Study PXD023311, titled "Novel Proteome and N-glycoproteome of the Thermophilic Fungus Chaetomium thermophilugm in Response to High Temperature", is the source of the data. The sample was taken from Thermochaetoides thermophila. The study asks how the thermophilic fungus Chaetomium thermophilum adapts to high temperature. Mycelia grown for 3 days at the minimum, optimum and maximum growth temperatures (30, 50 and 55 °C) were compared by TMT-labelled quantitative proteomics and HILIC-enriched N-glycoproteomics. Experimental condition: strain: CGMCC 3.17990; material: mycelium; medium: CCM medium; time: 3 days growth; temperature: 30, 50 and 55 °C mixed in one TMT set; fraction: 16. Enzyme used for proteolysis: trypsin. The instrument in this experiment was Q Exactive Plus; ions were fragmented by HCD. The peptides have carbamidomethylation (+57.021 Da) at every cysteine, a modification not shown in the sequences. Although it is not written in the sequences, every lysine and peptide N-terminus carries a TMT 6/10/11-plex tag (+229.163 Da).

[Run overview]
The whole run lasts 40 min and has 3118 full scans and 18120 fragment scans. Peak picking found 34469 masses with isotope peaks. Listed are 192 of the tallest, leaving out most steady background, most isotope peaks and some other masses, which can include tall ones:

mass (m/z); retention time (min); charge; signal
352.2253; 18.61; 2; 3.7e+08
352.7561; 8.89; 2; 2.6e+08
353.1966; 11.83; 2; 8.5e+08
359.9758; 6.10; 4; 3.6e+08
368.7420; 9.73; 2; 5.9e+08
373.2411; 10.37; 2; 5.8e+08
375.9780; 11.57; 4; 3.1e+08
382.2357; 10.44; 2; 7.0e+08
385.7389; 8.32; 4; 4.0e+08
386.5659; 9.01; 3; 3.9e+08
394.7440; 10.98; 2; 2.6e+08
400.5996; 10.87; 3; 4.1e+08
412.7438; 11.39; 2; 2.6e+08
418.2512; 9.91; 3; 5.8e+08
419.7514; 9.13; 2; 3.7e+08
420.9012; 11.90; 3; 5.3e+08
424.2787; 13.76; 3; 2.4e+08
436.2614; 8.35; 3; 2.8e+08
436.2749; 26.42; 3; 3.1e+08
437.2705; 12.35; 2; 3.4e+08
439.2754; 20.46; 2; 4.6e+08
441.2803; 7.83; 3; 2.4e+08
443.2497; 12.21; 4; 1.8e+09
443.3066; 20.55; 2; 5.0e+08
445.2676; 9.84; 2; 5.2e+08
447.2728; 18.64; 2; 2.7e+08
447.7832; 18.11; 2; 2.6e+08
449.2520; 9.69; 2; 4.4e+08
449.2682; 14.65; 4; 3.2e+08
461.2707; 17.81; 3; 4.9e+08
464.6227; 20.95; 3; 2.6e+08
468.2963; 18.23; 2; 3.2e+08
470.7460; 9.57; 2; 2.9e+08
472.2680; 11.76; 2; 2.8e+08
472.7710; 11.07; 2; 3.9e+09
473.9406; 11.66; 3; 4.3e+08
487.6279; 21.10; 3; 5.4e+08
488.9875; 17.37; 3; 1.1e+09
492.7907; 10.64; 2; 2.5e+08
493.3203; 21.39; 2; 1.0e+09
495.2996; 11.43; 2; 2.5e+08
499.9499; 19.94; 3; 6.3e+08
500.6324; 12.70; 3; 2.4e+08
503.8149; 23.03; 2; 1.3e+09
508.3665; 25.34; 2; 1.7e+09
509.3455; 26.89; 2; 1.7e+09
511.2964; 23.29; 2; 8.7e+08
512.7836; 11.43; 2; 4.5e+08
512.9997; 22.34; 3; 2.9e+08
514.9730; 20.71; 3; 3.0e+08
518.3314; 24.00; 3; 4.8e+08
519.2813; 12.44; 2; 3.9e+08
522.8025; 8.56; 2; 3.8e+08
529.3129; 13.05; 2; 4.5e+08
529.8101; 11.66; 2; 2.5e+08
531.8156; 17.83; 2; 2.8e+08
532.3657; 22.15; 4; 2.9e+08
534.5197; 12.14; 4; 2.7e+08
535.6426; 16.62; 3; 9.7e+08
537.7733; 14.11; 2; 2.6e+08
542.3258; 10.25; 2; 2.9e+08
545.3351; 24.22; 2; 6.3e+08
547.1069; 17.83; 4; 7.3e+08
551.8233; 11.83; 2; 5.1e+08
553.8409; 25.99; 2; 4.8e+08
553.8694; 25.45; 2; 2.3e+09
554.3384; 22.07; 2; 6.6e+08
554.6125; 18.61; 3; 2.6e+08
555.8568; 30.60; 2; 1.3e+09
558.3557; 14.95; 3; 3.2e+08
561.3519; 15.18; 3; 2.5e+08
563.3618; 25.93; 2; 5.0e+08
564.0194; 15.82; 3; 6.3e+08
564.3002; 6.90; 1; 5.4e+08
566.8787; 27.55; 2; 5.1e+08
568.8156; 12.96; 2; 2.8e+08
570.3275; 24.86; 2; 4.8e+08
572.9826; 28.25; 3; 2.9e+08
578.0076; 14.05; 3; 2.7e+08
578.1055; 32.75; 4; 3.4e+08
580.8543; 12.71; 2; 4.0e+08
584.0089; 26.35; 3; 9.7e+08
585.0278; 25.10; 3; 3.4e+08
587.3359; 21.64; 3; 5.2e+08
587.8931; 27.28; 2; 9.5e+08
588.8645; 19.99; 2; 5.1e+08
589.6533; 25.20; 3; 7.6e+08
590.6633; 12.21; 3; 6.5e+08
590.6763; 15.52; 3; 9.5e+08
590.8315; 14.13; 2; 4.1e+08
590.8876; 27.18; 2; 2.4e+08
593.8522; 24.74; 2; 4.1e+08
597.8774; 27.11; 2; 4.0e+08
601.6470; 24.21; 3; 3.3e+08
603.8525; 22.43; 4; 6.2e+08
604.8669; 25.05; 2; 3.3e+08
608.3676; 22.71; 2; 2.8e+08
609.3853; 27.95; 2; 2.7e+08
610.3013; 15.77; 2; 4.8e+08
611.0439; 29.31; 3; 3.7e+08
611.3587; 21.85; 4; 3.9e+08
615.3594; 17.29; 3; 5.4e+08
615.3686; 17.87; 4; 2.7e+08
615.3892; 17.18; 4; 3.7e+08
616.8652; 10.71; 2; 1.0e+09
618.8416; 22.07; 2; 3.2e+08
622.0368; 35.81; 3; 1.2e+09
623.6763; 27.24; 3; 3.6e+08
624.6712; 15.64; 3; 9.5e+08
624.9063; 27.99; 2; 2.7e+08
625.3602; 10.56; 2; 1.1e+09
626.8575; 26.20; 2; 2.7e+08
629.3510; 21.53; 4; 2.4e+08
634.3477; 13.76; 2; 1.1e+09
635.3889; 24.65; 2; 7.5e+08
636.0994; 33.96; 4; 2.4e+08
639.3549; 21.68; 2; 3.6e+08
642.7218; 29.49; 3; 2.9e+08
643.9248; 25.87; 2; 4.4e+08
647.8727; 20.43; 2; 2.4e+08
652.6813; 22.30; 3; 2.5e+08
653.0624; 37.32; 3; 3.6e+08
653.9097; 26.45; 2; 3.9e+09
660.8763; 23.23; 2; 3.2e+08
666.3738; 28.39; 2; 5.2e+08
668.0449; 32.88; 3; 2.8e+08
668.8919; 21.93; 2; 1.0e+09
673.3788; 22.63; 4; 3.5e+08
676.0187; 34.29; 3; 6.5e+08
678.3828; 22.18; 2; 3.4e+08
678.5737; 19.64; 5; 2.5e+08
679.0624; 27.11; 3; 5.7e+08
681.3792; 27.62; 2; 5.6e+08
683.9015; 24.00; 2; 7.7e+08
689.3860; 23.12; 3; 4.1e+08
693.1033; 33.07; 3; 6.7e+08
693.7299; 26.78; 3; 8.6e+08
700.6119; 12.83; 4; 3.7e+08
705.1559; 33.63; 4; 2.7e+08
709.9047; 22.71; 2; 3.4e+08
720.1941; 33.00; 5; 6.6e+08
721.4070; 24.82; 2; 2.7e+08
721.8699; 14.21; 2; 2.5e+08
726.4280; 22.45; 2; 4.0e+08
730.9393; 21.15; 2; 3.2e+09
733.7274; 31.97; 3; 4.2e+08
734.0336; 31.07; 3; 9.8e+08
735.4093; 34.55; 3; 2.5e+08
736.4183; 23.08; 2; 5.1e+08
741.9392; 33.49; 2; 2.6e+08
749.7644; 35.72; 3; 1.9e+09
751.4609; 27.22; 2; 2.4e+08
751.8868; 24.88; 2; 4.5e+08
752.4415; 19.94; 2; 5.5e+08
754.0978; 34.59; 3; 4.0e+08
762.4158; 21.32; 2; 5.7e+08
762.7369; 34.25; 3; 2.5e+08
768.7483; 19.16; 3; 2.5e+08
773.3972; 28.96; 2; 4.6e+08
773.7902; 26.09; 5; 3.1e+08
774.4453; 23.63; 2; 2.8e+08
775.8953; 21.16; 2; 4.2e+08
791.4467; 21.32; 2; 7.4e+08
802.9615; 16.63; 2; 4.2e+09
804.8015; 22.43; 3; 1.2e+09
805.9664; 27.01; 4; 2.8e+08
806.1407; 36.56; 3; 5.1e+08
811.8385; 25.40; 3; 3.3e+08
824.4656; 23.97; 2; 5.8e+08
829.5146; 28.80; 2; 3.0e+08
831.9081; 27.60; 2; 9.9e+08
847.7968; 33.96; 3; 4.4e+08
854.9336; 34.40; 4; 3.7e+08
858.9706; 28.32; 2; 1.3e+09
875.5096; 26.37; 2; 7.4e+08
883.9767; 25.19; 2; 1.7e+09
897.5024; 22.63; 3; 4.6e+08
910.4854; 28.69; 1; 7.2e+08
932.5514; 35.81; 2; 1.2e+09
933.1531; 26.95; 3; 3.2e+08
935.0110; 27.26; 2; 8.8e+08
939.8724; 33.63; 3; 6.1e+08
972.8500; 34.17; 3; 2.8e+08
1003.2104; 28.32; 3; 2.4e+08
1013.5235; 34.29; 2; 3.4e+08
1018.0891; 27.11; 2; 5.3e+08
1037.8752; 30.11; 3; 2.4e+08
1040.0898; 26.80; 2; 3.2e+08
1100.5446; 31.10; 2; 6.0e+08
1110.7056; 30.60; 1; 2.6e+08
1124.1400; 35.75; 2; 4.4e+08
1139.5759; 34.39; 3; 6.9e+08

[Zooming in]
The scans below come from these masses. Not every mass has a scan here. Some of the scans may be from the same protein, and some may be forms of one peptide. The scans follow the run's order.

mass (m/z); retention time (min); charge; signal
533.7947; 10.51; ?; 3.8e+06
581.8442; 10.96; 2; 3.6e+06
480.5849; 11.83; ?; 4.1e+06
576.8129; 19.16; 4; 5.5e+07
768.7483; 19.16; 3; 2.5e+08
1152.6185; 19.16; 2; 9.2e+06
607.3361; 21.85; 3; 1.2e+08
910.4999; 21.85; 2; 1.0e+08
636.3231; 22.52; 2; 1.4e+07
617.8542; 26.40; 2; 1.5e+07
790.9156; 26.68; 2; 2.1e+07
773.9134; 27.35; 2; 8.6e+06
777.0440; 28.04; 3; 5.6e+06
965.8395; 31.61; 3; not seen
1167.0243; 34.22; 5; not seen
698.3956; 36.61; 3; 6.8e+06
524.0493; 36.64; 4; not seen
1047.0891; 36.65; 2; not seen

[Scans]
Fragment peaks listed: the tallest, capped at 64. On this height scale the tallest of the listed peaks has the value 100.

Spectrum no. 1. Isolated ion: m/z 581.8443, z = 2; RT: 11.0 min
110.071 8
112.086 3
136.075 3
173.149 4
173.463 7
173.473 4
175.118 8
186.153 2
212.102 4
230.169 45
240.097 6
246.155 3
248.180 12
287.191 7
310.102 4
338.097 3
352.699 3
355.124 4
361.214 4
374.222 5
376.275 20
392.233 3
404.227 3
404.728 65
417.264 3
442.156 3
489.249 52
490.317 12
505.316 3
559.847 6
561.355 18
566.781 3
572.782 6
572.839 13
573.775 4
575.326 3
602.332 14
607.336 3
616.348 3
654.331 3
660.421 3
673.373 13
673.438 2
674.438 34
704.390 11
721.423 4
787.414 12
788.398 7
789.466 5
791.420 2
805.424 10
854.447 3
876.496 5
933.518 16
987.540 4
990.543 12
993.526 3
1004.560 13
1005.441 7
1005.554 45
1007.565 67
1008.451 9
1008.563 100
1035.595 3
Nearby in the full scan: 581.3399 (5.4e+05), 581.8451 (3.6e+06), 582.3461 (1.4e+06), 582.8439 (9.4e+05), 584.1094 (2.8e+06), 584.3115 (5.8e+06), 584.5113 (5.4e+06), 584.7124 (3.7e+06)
Plausible peptides:
- GSDIANK (confidence 0.99)
From: Carboxypeptidase (CTHT_0063260, G0SEC5, Chaetomium thermophilum)
Assigned peaks:
- tag ion, 230.169
- b1, 287.191
- b2, 374.222
- y1, 376.275
- b3, 489.249
- y2, 490.317
- y3, 561.355
- parent-H2O^2+, 572.839
- b4, 602.332
- b5, 673.373
- y4, 674.438
- b6, 787.414
- y5, 789.466
- y6, 876.496

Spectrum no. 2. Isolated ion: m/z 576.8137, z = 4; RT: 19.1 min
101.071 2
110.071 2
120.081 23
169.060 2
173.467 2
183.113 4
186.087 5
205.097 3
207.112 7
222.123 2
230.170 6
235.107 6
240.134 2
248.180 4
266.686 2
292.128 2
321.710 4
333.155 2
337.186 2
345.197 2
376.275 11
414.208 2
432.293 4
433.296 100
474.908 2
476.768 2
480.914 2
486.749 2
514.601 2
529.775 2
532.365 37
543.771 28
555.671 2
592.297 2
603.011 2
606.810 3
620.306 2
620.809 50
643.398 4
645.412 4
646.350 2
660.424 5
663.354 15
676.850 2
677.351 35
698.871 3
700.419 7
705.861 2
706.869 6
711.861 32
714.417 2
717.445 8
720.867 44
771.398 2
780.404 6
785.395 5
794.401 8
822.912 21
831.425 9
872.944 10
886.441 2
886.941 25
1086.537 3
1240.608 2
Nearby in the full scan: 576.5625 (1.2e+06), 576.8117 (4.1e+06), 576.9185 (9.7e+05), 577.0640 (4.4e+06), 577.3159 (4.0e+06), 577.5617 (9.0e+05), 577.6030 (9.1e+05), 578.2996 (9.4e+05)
Plausible peptides:
- DNVREENPGISFGQVGK (confidence 0.99)
From: Non-histone chromosomal protein 6 (CTHT_0010300, G0S0K1, Chaetomium thermophilum)
Assigned peaks:
- immonium Q, 101.071
- immonium F, 120.081
- internal-GQ, 186.087
- internal-FG, 205.097
- internal-SF-CO, 207.112
- tag ion, 230.170
- internal-SF, 235.107
- y3^2+, 266.686
- internal-SFG, 292.128
- internal-FGQ, 333.155
- b1, 345.197
- y1, 376.275
- y2, 433.296
- b6^2+, 486.749
- y3, 532.365
- b7^2+, 543.771
- b8^2+, 592.297
- b9^2+, 620.809
- y4-NH3, 643.398
- y4, 660.424
- b10^2+, 677.351
- y5-NH3, 700.419
- b11-H2O^2+, 711.861
- y5, 717.445
- b11^2+, 720.867
- b12-H2O^2+, 785.395
- b12^2+, 794.401
- b13^2+, 822.912
- b14^2+, 886.941
- b7, 1086.537
- b9, 1240.608

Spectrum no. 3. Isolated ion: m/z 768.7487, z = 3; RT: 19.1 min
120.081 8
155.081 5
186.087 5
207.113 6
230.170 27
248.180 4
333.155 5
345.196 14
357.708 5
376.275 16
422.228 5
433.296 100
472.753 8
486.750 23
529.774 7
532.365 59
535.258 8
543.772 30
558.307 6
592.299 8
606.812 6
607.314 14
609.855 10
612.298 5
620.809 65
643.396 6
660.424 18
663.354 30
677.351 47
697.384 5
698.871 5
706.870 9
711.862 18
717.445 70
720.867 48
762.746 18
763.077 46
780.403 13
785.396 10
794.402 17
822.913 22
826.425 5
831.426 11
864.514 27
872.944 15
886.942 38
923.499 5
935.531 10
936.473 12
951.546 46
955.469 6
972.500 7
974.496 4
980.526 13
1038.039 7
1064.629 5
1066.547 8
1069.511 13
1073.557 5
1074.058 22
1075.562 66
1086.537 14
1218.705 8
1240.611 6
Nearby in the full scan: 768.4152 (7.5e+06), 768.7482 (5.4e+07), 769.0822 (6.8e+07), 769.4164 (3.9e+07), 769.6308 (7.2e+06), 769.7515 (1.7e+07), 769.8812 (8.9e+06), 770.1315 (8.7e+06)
Same neutral mass as scan 2, in a different charge state and at about the same time. Recurring here: scan 2's b12^2+, b13^2+, b14^2+, y1, y2, y3, y4 and y5.
Plausible peptides:
- DNVREENPGISFGQVGK (confidence 0.99)
From: Non-histone chromosomal protein 6 (CTHT_0010300, G0S0K1, Chaetomium thermophilum)
Assigned peaks:
- immonium F, 120.081
- internal-PG, 155.081
- internal-GQ, 186.087
- tag ion, 230.170
- internal-FGQ, 333.155
- b1, 345.196
- b4^2+, 357.708
- y1, 376.275
- b5^2+, 422.228
- y2, 433.296
- b6^2+, 486.750
- y3, 532.365
- b7-NH3^2+, 535.258
- b7^2+, 543.772
- b3, 558.307
- b8^2+, 592.299
- y10^2+, 609.855
- b9-NH3^2+, 612.298
- b9^2+, 620.809
- y4-NH3, 643.396
- y4, 660.424
- b10^2+, 677.351
- b4-NH3, 697.384
- b11-H2O^2+, 711.862
- y5, 717.445
- b11^2+, 720.867
- parent-H2O^3+, 762.746
- parent-NH3^3+, 763.077
- b12-H2O^2+, 785.396
- b12^2+, 794.402
- b13^2+, 822.913
- b5-NH3, 826.425
- y6, 864.514
- b14^2+, 886.942
- y15^2+, 923.499
- b15^2+, 936.473
- y7, 951.546
- b6-NH3, 955.469
- b6, 972.500
- y16^2+, 980.526
- y8, 1064.629
- b7-NH3, 1069.511
- b7, 1086.537
- y10, 1218.705
- b9, 1240.611

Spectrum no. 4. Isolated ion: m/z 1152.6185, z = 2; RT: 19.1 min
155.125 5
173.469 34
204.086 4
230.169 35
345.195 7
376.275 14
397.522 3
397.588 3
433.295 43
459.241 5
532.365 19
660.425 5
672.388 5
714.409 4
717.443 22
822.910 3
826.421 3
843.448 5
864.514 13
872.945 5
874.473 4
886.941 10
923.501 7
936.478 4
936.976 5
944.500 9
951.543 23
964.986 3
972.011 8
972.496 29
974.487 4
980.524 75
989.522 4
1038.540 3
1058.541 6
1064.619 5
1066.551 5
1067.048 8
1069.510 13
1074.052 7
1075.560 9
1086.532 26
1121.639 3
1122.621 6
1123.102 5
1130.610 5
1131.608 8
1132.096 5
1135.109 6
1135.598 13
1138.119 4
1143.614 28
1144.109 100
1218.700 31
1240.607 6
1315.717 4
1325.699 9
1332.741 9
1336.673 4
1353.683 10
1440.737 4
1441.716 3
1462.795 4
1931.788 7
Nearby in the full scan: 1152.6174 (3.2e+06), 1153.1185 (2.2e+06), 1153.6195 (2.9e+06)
Same neutral mass as scan 3, in a different charge state and at about the same time. Shared peaks include scan 3's y4, y5, y6, y7, y8, y10, y15^2+ and y16^2+.
Plausible peptides:
- DNVREENPGISFGQVGK (confidence 0.99)
From: Non-histone chromosomal protein 6 (CTHT_0010300, G0S0K1, Chaetomium thermophilum)
Assigned peaks:
- tag ion, 230.169
- b1, 345.195
- y1, 376.275
- y2, 433.295
- b2, 459.241
- y3, 532.365
- y4, 660.425
- b4, 714.409
- y5, 717.443
- b13^2+, 822.910
- b5-NH3, 826.421
- b5, 843.448
- y6, 864.514
- b14^2+, 886.941
- y15^2+, 923.501
- b15^2+, 936.478
- b15^2+ iso1, 936.976
- a6, 944.500
- y7, 951.543
- b16^2+, 964.986
- y16-NH3^2+, 972.011
- b6, 972.496
- y16^2+, 980.524
- a7, 1058.541
- y8, 1064.619
- b7-NH3, 1069.510
- b7, 1086.532
- y9, 1121.639
- parent-H2O^2+, 1143.614
- parent-NH3^2+, 1144.109
- y10, 1218.700
- b9, 1240.607
- y11-NH3, 1315.717
- a10, 1325.699
- y11, 1332.741
- b10-NH3, 1336.673
- b10, 1353.683
- b11, 1440.737

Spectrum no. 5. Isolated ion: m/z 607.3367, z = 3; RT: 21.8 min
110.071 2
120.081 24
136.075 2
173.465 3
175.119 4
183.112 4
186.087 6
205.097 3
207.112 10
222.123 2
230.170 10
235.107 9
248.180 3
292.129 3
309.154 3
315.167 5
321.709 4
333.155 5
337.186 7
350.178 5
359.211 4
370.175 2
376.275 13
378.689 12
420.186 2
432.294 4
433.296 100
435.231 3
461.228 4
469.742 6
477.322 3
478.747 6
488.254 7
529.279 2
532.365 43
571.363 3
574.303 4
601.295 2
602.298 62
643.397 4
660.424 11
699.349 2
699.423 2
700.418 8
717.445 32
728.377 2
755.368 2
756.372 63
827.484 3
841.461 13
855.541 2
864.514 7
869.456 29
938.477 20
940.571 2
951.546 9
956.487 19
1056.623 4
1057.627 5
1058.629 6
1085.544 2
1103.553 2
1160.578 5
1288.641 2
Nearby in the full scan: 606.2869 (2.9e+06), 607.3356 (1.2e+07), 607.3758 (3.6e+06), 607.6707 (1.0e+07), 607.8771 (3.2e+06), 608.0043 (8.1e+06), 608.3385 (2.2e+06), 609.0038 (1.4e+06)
Relative to scan 4, this peptide measures about 484.23 Da lighter. Shared peaks include that scan's y1, y2, y3, y4, y5, y6 and y7. Moved by the same mass: scan 4's b5 to 359.211 (b1 here), b6 to 488.254 (b2 here), b7 to 602.298 (b3 here), b9 to 756.372 (b5 here), b10 to 869.456 (b6 here).
Plausible peptides:
- EENPGISFGQVGK (confidence 0.99)
From: Non-histone chromosomal protein 6 (CTHT_0010300, G0S0K1, Chaetomium thermophilum)
Assigned peaks:
- immonium F, 120.081
- internal-GQ, 186.087
- internal-FG, 205.097
- internal-SF-CO, 207.112
- tag ion, 230.170
- internal-SF, 235.107
- internal-SFG, 292.129
- internal-FGQ, 333.155
- b1, 359.211
- y1, 376.275
- internal-SFGQ, 420.186
- y2, 433.296
- b2, 488.254
- y3, 532.365
- a3, 574.303
- b3, 602.298
- y4-NH3, 643.397
- y4, 660.424
- b4, 699.349
- y5-NH3, 700.418
- y5, 717.445
- a5, 728.377
- b5, 756.372
- a6, 841.461
- y6, 864.514
- b6, 869.456
- b7-H2O, 938.477
- y7, 951.546
- b7, 956.487
- b8-H2O, 1085.544
- b8, 1103.553
- b9, 1160.578
- b10, 1288.641

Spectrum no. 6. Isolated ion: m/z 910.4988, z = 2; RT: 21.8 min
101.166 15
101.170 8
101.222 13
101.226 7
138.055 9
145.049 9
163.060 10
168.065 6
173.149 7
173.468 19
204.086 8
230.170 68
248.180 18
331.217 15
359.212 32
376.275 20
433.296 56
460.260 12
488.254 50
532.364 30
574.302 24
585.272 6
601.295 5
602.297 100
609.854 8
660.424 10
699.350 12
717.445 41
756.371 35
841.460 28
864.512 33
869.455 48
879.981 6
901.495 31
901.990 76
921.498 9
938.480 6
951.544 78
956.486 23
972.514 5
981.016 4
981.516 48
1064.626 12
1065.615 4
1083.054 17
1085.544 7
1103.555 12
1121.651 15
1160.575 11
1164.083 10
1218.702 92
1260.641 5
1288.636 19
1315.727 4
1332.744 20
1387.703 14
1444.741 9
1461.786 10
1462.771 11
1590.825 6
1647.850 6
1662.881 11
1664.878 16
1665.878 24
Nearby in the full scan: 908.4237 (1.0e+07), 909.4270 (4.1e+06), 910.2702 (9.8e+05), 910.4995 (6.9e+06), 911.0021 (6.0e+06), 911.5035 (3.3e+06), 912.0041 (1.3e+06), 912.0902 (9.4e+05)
Same neutral mass as scan 5, at another charge and at about the same time. Shared peaks include scan 5's b10, y1, y2, y3, y4, y5, y6 and y7.
Plausible peptides:
- EENPGISFGQVGK (confidence 0.99)
From: Non-histone chromosomal protein 6 (CTHT_0010300, G0S0K1, Chaetomium thermophilum)
Assigned peaks:
- tag ion, 230.170
- a1, 331.217
- b1, 359.212
- y1, 376.275
- y2, 433.296
- a2, 460.260
- b2, 488.254
- y3, 532.364
- a3, 574.302
- b3-NH3, 585.272
- b3, 602.297
- y10^2+, 609.854
- y4, 660.424
- b4, 699.350
- y5, 717.445
- b5, 756.371
- a6, 841.460
- y6, 864.512
- b6, 869.455
- parent-H2O^2+, 901.495
- parent-NH3^2+, 901.990
- b7-H2O, 938.480
- y7, 951.544
- b7, 956.486
- y8, 1064.626
- b8-H2O, 1085.544
- b8, 1103.555
- y9, 1121.651
- b9, 1160.575
- y10, 1218.702
- a10, 1260.641
- b10, 1288.636
- y11-NH3, 1315.727
- y11, 1332.744
- b11, 1387.703
- y12, 1461.786

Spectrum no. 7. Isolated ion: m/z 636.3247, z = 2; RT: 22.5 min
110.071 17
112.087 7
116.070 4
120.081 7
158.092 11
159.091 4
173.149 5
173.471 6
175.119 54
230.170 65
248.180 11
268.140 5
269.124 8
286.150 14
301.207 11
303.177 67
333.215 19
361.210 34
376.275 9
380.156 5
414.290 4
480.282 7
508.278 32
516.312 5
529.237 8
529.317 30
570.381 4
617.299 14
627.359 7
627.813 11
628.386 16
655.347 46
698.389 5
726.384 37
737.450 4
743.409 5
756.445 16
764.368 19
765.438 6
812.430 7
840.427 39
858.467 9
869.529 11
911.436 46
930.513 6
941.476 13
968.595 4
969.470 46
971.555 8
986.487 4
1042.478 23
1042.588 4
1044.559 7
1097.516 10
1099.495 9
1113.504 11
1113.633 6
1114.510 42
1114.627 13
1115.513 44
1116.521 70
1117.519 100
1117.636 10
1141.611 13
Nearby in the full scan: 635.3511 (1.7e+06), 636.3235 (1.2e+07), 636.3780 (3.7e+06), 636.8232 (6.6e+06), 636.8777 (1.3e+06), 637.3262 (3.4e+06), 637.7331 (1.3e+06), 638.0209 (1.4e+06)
Plausible peptides:
- MFFANEQR (confidence 0.99)
From: Non-histone chromosomal protein 6 (CTHT_0010300, G0S0K1, Chaetomium thermophilum)
Assigned peaks:
- immonium R-NH3, 112.087
- immonium F, 120.081
- y1-NH3, 158.092
- y1, 175.119
- tag ion, 230.170
- y2-NH3, 286.150
- y2, 303.177
- a1, 333.215
- b1, 361.210
- a2, 480.282
- b2, 508.278
- y4-NH3, 529.237
- y5, 617.299
- parent-NH3^2+, 627.813
- b3, 655.347
- a4, 698.389
- b4, 726.384
- y6, 764.368
- a5, 812.430
- b5, 840.427
- y7, 911.436
- a6, 941.476
- b6, 969.470

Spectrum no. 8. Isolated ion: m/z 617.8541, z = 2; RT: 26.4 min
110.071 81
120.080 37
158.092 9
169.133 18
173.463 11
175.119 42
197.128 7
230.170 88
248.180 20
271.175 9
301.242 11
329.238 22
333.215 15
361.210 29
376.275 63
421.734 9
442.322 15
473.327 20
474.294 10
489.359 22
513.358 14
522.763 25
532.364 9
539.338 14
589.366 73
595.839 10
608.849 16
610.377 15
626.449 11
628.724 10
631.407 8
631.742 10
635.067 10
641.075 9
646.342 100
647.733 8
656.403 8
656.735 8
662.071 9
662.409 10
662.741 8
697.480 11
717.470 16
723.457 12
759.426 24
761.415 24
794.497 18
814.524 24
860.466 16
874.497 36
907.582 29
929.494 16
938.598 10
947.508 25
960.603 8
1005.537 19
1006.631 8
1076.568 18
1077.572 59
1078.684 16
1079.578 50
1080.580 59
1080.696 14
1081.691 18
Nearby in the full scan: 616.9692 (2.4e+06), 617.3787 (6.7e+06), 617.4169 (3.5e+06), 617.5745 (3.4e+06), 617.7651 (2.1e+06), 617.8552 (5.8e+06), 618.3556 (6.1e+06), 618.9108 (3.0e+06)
Plausible peptides:
- MLGDITSLR (confidence 0.99)
From: Altered inheritance of mitochondria protein 24, mitochondrial (CTHT_0051310, G0SDC7, Chaetomium thermophilum)
Assigned peaks:
- y1-NH3, 158.092
- y1, 175.119
- tag ion, 230.170
- y2-NH3, 271.175
- a1, 333.215
- b1, 361.210
- b2, 474.294
- y5, 589.366
- parent-H2O^2+, 608.849
- b4, 646.342
- b5, 759.426
- y7, 761.415
- b6, 860.466
- y8, 874.497
- b7-H2O, 929.494
- b7, 947.508

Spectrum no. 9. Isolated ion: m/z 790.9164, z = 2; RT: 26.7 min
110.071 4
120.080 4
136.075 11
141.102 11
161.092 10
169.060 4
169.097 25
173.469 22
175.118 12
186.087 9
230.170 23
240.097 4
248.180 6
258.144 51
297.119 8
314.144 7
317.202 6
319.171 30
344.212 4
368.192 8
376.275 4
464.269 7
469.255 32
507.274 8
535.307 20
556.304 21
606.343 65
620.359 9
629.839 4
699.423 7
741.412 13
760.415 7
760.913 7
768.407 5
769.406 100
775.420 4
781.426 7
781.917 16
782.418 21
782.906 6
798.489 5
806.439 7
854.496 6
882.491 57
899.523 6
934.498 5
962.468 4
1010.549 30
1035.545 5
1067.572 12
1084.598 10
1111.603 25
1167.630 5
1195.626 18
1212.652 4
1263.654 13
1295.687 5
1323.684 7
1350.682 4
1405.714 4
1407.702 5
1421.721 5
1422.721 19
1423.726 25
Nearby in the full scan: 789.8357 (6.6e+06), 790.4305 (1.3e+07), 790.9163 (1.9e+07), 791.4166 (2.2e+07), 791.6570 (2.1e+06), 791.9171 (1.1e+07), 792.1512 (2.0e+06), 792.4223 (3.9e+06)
Plausible peptides:
- SFAAYIQGQQPAA (confidence 0.99)
From: Altered inheritance of mitochondria protein 24, mitochondrial (CTHT_0051310, G0SDC7, Chaetomium thermophilum)
Assigned peaks:
- immonium F, 120.080
- immonium Y, 136.075
- internal-PA-CO, 141.102
- y2, 161.092
- internal-PA, 169.097
- internal-QG, 186.087
- tag ion, 230.170
- y3, 258.144
- internal-QGQ, 314.144
- b1, 317.202
- y4-H2O, 368.192
- b2, 464.269
- b3, 535.307
- b4, 606.343
- a5, 741.412
- b5, 769.406
- parent-H2O^2+, 781.917
- parent-H2O^2+ iso1, 782.418
- a6, 854.496
- b6, 882.491
- b7, 1010.549
- b8, 1067.572
- a9, 1167.630
- b9, 1195.626
- a10, 1295.687
- b10, 1323.684

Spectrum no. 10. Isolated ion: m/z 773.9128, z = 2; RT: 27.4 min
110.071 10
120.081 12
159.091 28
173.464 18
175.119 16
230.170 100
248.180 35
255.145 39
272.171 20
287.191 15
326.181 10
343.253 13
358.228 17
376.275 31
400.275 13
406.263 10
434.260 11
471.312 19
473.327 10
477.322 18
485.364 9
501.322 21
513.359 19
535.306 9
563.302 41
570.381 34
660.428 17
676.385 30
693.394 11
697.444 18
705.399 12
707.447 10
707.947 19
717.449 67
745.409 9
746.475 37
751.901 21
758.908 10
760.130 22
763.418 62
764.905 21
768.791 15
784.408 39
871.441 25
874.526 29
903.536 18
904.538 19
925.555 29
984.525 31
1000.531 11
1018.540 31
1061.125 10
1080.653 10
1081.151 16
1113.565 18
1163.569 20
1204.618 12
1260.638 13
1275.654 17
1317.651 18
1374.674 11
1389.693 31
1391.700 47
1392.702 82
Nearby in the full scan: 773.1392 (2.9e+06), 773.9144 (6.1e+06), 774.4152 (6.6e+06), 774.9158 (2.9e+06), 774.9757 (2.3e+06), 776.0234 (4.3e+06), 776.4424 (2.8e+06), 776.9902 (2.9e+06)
Plausible peptides:
- GFELSPGTWAPR (confidence 0.99)
From: Carboxypeptidase (CTHT_0063260, G0SEC5, Chaetomium thermophilum)
Assigned peaks:
- immonium F, 120.081
- immonium W, 159.091
- y1, 175.119
- tag ion, 230.170
- y2-NH3, 255.145
- y2, 272.171
- b1, 287.191
- y3-NH3, 326.181
- a2, 406.263
- b2, 434.260
- a3, 535.306
- b3, 563.302
- b4, 676.385
- b5-H2O, 745.409
- b5, 763.418
- parent-H2O^2+, 764.905
- y7, 784.408
- y8, 871.441
- y9, 984.525
- b8-H2O, 1000.531
- b8, 1018.540
- y10, 1113.565
- b9, 1204.618
- y11, 1260.638
- b10, 1275.654

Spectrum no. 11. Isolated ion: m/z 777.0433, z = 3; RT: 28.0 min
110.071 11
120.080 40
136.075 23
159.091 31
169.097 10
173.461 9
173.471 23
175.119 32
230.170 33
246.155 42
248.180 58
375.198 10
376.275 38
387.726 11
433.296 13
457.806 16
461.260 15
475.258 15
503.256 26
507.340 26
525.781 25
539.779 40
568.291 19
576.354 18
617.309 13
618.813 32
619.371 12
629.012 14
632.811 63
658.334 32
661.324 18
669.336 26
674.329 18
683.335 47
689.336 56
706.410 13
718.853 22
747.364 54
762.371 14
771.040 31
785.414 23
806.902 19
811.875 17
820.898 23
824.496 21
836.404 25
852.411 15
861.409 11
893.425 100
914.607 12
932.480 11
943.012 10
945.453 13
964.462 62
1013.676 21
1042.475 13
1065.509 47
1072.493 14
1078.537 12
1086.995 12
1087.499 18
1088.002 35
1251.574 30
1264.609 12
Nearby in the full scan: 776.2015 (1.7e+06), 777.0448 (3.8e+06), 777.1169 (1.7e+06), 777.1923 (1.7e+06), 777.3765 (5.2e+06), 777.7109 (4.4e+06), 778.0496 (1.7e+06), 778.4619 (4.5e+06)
Plausible peptides:
- REWTFEGETAGFWQEAR (confidence 0.99)
From: Carboxypeptidase (CTHT_0063260, G0SEC5, Chaetomium thermophilum)
Assigned peaks:
- immonium F, 120.080
- immonium W, 159.091
- y1, 175.119
- tag ion, 230.170
- y2, 246.155
- y3, 375.198
- b5^2+, 475.258
- y4, 503.256
- b6^2+, 539.779
- b7^2+, 568.291
- b8^2+, 632.811
- b9-H2O^2+, 674.329
- b9^2+, 683.335
- y5, 689.336
- b10^2+, 718.853
- b11^2+, 747.364
- parent-H2O^3+, 771.040
- b4-NH3, 785.414
- b12^2+, 820.898
- y6, 836.404
- y7, 893.425
- b5-NH3, 932.480
- y8, 964.462
- y9, 1065.509
- y11, 1251.574
- b8, 1264.609

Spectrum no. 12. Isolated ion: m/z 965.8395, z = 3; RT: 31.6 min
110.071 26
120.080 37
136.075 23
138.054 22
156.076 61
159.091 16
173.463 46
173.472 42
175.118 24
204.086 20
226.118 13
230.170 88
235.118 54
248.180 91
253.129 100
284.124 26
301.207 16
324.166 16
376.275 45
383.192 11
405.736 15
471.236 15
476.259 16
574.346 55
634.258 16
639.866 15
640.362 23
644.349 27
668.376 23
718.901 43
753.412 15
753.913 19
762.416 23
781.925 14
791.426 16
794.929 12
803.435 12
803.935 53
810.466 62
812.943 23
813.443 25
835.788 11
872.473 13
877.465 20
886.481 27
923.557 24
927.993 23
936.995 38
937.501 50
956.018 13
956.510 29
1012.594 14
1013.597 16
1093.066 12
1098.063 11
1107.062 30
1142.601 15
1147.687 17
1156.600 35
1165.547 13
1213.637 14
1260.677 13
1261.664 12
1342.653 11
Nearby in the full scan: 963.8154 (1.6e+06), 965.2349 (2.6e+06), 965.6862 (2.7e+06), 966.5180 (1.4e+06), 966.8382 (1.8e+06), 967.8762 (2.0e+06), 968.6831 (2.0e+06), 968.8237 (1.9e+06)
Plausible peptides:
- KFLAGGDMGTSTFTGPGEVLFAPH (confidence 0.99)
From: Altered inheritance of mitochondria protein 24, mitochondrial (CTHT_0051310, G0SDC7, Chaetomium thermophilum)
Assigned peaks:
- immonium H, 110.071
- immonium F, 120.080
- y1, 156.076
- tag ion, 230.170
- y2-H2O, 235.118
- y2, 253.129
- internal-PGE, 284.124
- y3, 324.166
- internal-PGEV, 383.192
- y4, 471.236
- b7^2+, 574.346
- b8^2+, 639.866
- b8^2+ iso1, 640.362
- b9^2+, 668.376
- b10^2+, 718.901
- b11-H2O^2+, 753.412
- b11-H2O^2+ iso1, 753.913
- b11^2+, 762.416
- b12-H2O^2+, 803.935
- b12^2+, 812.943
- b12^2+ iso1, 813.443
- b13-H2O^2+, 877.465
- b13^2+, 886.481
- b14-H2O^2+, 927.993
- b14^2+, 936.995
- b14^2+ iso1, 937.501
- b15-H2O^2+, 956.510
- b18-H2O^2+, 1098.063
- b18^2+, 1107.062
- b7, 1147.687
- b19^2+, 1156.600

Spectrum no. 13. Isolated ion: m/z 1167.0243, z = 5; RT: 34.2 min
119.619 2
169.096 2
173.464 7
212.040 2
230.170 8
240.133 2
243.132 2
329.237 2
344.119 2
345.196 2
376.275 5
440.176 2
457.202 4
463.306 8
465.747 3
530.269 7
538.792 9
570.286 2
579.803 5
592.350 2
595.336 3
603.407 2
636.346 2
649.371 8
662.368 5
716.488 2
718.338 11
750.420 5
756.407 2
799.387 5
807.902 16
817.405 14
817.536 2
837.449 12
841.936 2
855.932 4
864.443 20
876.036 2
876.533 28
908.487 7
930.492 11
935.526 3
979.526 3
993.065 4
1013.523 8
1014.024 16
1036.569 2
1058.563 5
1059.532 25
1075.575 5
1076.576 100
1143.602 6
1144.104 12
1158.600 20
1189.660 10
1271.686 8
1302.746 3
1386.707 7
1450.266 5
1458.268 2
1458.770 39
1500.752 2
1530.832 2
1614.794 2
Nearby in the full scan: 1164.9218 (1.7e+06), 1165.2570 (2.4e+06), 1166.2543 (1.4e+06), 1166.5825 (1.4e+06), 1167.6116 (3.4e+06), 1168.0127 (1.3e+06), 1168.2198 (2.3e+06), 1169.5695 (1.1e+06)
Plausible peptides: unknown

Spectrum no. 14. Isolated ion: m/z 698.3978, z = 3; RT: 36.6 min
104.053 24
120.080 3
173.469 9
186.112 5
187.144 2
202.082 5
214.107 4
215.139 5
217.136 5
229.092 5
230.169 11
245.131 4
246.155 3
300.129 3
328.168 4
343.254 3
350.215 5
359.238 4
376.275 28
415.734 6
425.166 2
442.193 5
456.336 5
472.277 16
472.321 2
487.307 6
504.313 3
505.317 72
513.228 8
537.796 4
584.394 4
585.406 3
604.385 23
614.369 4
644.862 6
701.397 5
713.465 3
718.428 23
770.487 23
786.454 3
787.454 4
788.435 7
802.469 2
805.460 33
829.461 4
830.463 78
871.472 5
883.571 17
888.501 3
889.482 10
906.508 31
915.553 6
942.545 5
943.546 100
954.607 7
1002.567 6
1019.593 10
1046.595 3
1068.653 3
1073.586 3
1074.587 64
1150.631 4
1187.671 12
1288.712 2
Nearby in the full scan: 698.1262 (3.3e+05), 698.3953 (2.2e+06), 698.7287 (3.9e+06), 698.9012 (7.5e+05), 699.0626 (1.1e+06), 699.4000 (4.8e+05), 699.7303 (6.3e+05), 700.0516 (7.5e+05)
Plausible peptides:
- ILQDMLMLTSNVEK (confidence 0.99)
From: Carboxypeptidase (CTHT_0063260, G0SEC5, Chaetomium thermophilum)
Assigned peaks:
- immonium M, 104.053
- internal-LT-CO, 187.144
- internal-SN, 202.082
- internal-LT, 215.139
- internal-ML-CO, 217.136
- tag ion, 230.169
- internal-ML, 245.131
- b1, 343.254
- y1, 376.275
- b2, 456.336
- y2-H2O, 487.307
- y2, 505.317
- b3, 584.394
- y3, 604.385
- y4-NH3, 701.397
- y4, 718.428
- y5-H2O, 787.454
- y5-NH3, 788.435
- a5, 802.469
- y5, 805.460
- b5, 830.463
- y6-H2O, 888.501
- y6-NH3, 889.482
- y6, 906.508
- a6, 915.553
- b6, 943.546
- y7-NH3, 1002.567
- y7, 1019.593
- a7, 1046.595
- b7, 1074.587
- y8, 1150.631
- b8, 1187.671
- b9, 1288.712

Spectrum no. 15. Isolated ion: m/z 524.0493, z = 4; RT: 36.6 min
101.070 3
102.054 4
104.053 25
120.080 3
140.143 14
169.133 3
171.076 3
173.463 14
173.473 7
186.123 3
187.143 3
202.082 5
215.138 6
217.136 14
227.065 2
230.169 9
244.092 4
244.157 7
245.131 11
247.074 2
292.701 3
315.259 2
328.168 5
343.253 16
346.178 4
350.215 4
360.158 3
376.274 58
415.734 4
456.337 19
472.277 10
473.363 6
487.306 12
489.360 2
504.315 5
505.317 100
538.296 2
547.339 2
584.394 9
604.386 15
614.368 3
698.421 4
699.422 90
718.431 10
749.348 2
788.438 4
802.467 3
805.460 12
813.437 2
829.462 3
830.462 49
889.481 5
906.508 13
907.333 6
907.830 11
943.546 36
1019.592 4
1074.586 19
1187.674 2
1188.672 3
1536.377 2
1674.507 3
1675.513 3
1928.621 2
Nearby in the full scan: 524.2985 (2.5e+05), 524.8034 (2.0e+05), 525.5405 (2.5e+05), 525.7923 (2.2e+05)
The same neutral mass as scan 14, in a different charge state and at about the same time. Recurring here: that scan's b8, y1, y2, y3, y4, y5, y6 and y7.
Plausible peptides:
- ILQDMLMLTSNVEK (confidence 0.99)
From: Carboxypeptidase (CTHT_0063260, G0SEC5, Chaetomium thermophilum)
Assigned peaks:
- immonium Q, 101.070
- immonium E, 102.054
- immonium M, 104.053
- internal-LT-CO, 187.143
- internal-SN, 202.082
- internal-LT, 215.138
- internal-ML-CO, 217.136
- tag ion, 230.169
- internal-QD, 244.092
- y2-H2O^2+, 244.157
- internal-ML, 245.131
- internal-DM, 247.074
- a1, 315.259
- internal-MLT-H2O, 328.168
- b1, 343.253
- internal-MLT, 346.178
- internal-DML, 360.158
- y1, 376.274
- b2, 456.337
- y2-H2O, 487.306
- y2, 505.317
- b3, 584.394
- y3, 604.386
- b4, 699.422
- y4, 718.431
- y5-NH3, 788.438
- a5, 802.467
- y5, 805.460
- b5-NH3, 813.437
- b5, 830.462
- y6-NH3, 889.481
- y6, 906.508
- b6, 943.546
- y7, 1019.592
- b7, 1074.586
- b8, 1187.674
- b8 iso1, 1188.672

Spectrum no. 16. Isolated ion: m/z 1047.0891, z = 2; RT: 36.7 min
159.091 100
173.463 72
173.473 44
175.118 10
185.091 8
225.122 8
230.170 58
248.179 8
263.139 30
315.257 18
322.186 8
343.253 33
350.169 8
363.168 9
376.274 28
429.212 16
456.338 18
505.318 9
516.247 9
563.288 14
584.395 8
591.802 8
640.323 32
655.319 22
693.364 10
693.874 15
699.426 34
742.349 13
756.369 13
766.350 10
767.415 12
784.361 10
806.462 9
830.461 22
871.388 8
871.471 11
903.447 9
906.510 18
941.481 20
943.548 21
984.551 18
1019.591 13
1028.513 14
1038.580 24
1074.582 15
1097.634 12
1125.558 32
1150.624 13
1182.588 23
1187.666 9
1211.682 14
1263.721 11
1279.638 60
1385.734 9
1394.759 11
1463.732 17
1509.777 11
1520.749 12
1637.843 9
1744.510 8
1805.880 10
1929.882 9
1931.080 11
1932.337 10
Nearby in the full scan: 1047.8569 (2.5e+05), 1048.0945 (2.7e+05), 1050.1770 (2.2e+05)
Same neutral mass as scan 15, in a different charge state and at about the same time. Shared peaks include scan 15's b5, b6, b7, b8, y1, y2, y6 and y7.
Plausible peptides:
- ILQDMLMLTSNVEK (confidence 0.99)
From: Carboxypeptidase (CTHT_0063260, G0SEC5, Chaetomium thermophilum)
Assigned peaks:
- tag ion, 230.170
- a1, 315.257
- b1, 343.253
- y1, 376.274
- b2, 456.338
- y2, 505.318
- b3, 584.395
- b4, 699.426
- b5, 830.461
- y6, 906.510
- b6, 943.548
- y7, 1019.591
- parent-NH3^2+, 1038.580
- b7, 1074.582
- y8, 1150.624
- b8, 1187.666
- y9, 1263.721
- y10, 1394.759
- y11, 1509.777
- y12, 1637.843

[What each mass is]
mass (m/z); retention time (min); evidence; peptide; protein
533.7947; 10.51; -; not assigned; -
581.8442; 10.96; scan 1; GSDIANK; Carboxypeptidase (G0SEC5)
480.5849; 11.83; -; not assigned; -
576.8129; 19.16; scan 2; DNVREENPGISFGQVGK; Non-histone chromosomal protein 6 (G0S0K1)
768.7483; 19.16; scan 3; DNVREENPGISFGQVGK; Non-histone chromosomal protein 6 (G0S0K1)
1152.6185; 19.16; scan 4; DNVREENPGISFGQVGK; Non-histone chromosomal protein 6 (G0S0K1)
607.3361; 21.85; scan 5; EENPGISFGQVGK; Non-histone chromosomal protein 6 (G0S0K1)
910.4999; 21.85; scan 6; EENPGISFGQVGK; Non-histone chromosomal protein 6 (G0S0K1)
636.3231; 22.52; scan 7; MFFANEQR; Non-histone chromosomal protein 6 (G0S0K1)
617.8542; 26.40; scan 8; MLGDITSLR; Altered inheritance of mitochondria protein 24, mitochondrial (G0SDC7)
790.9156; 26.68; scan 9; SFAAYIQGQQPAA; Altered inheritance of mitochondria protein 24, mitochondrial (G0SDC7)
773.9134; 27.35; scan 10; GFELSPGTWAPR; Carboxypeptidase (G0SEC5)
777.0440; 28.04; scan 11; REWTFEGETAGFWQEAR; Carboxypeptidase (G0SEC5)
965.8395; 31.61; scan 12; KFLAGGDMGTSTFTGPGEVLFAPH; Altered inheritance of mitochondria protein 24, mitochondrial (G0SDC7)
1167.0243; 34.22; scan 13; not assigned; -
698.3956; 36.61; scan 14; ILQDMLMLTSNVEK; Carboxypeptidase (G0SEC5)
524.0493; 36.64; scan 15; ILQDMLMLTSNVEK; Carboxypeptidase (G0SEC5)
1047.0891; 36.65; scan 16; ILQDMLMLTSNVEK; Carboxypeptidase (G0SEC5)

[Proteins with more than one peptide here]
- Scans 1, 10, 11, 14, 15 and 16: 4 peptides of Carboxypeptidase (CTHT_0063260, G0SEC5, Chaetomium thermophilum). These scans cover residues 248-254, 281-294 and 410-438 of its 650 residues.
- Scans 2, 3, 4, 5, 6 and 7: 3 peptides of Non-histone chromosomal protein 6 (CTHT_0010300, G0S0K1, Chaetomium thermophilum). These scans cover residues 33-57 of its 104 residues.
- Scans 8, 9 and 12: 3 peptides of Altered inheritance of mitochondria protein 24, mitochondrial (CTHT_0051310, G0SDC7, Chaetomium thermophilum). These scans cover residues 307-339 and 463-475 of its 475 residues.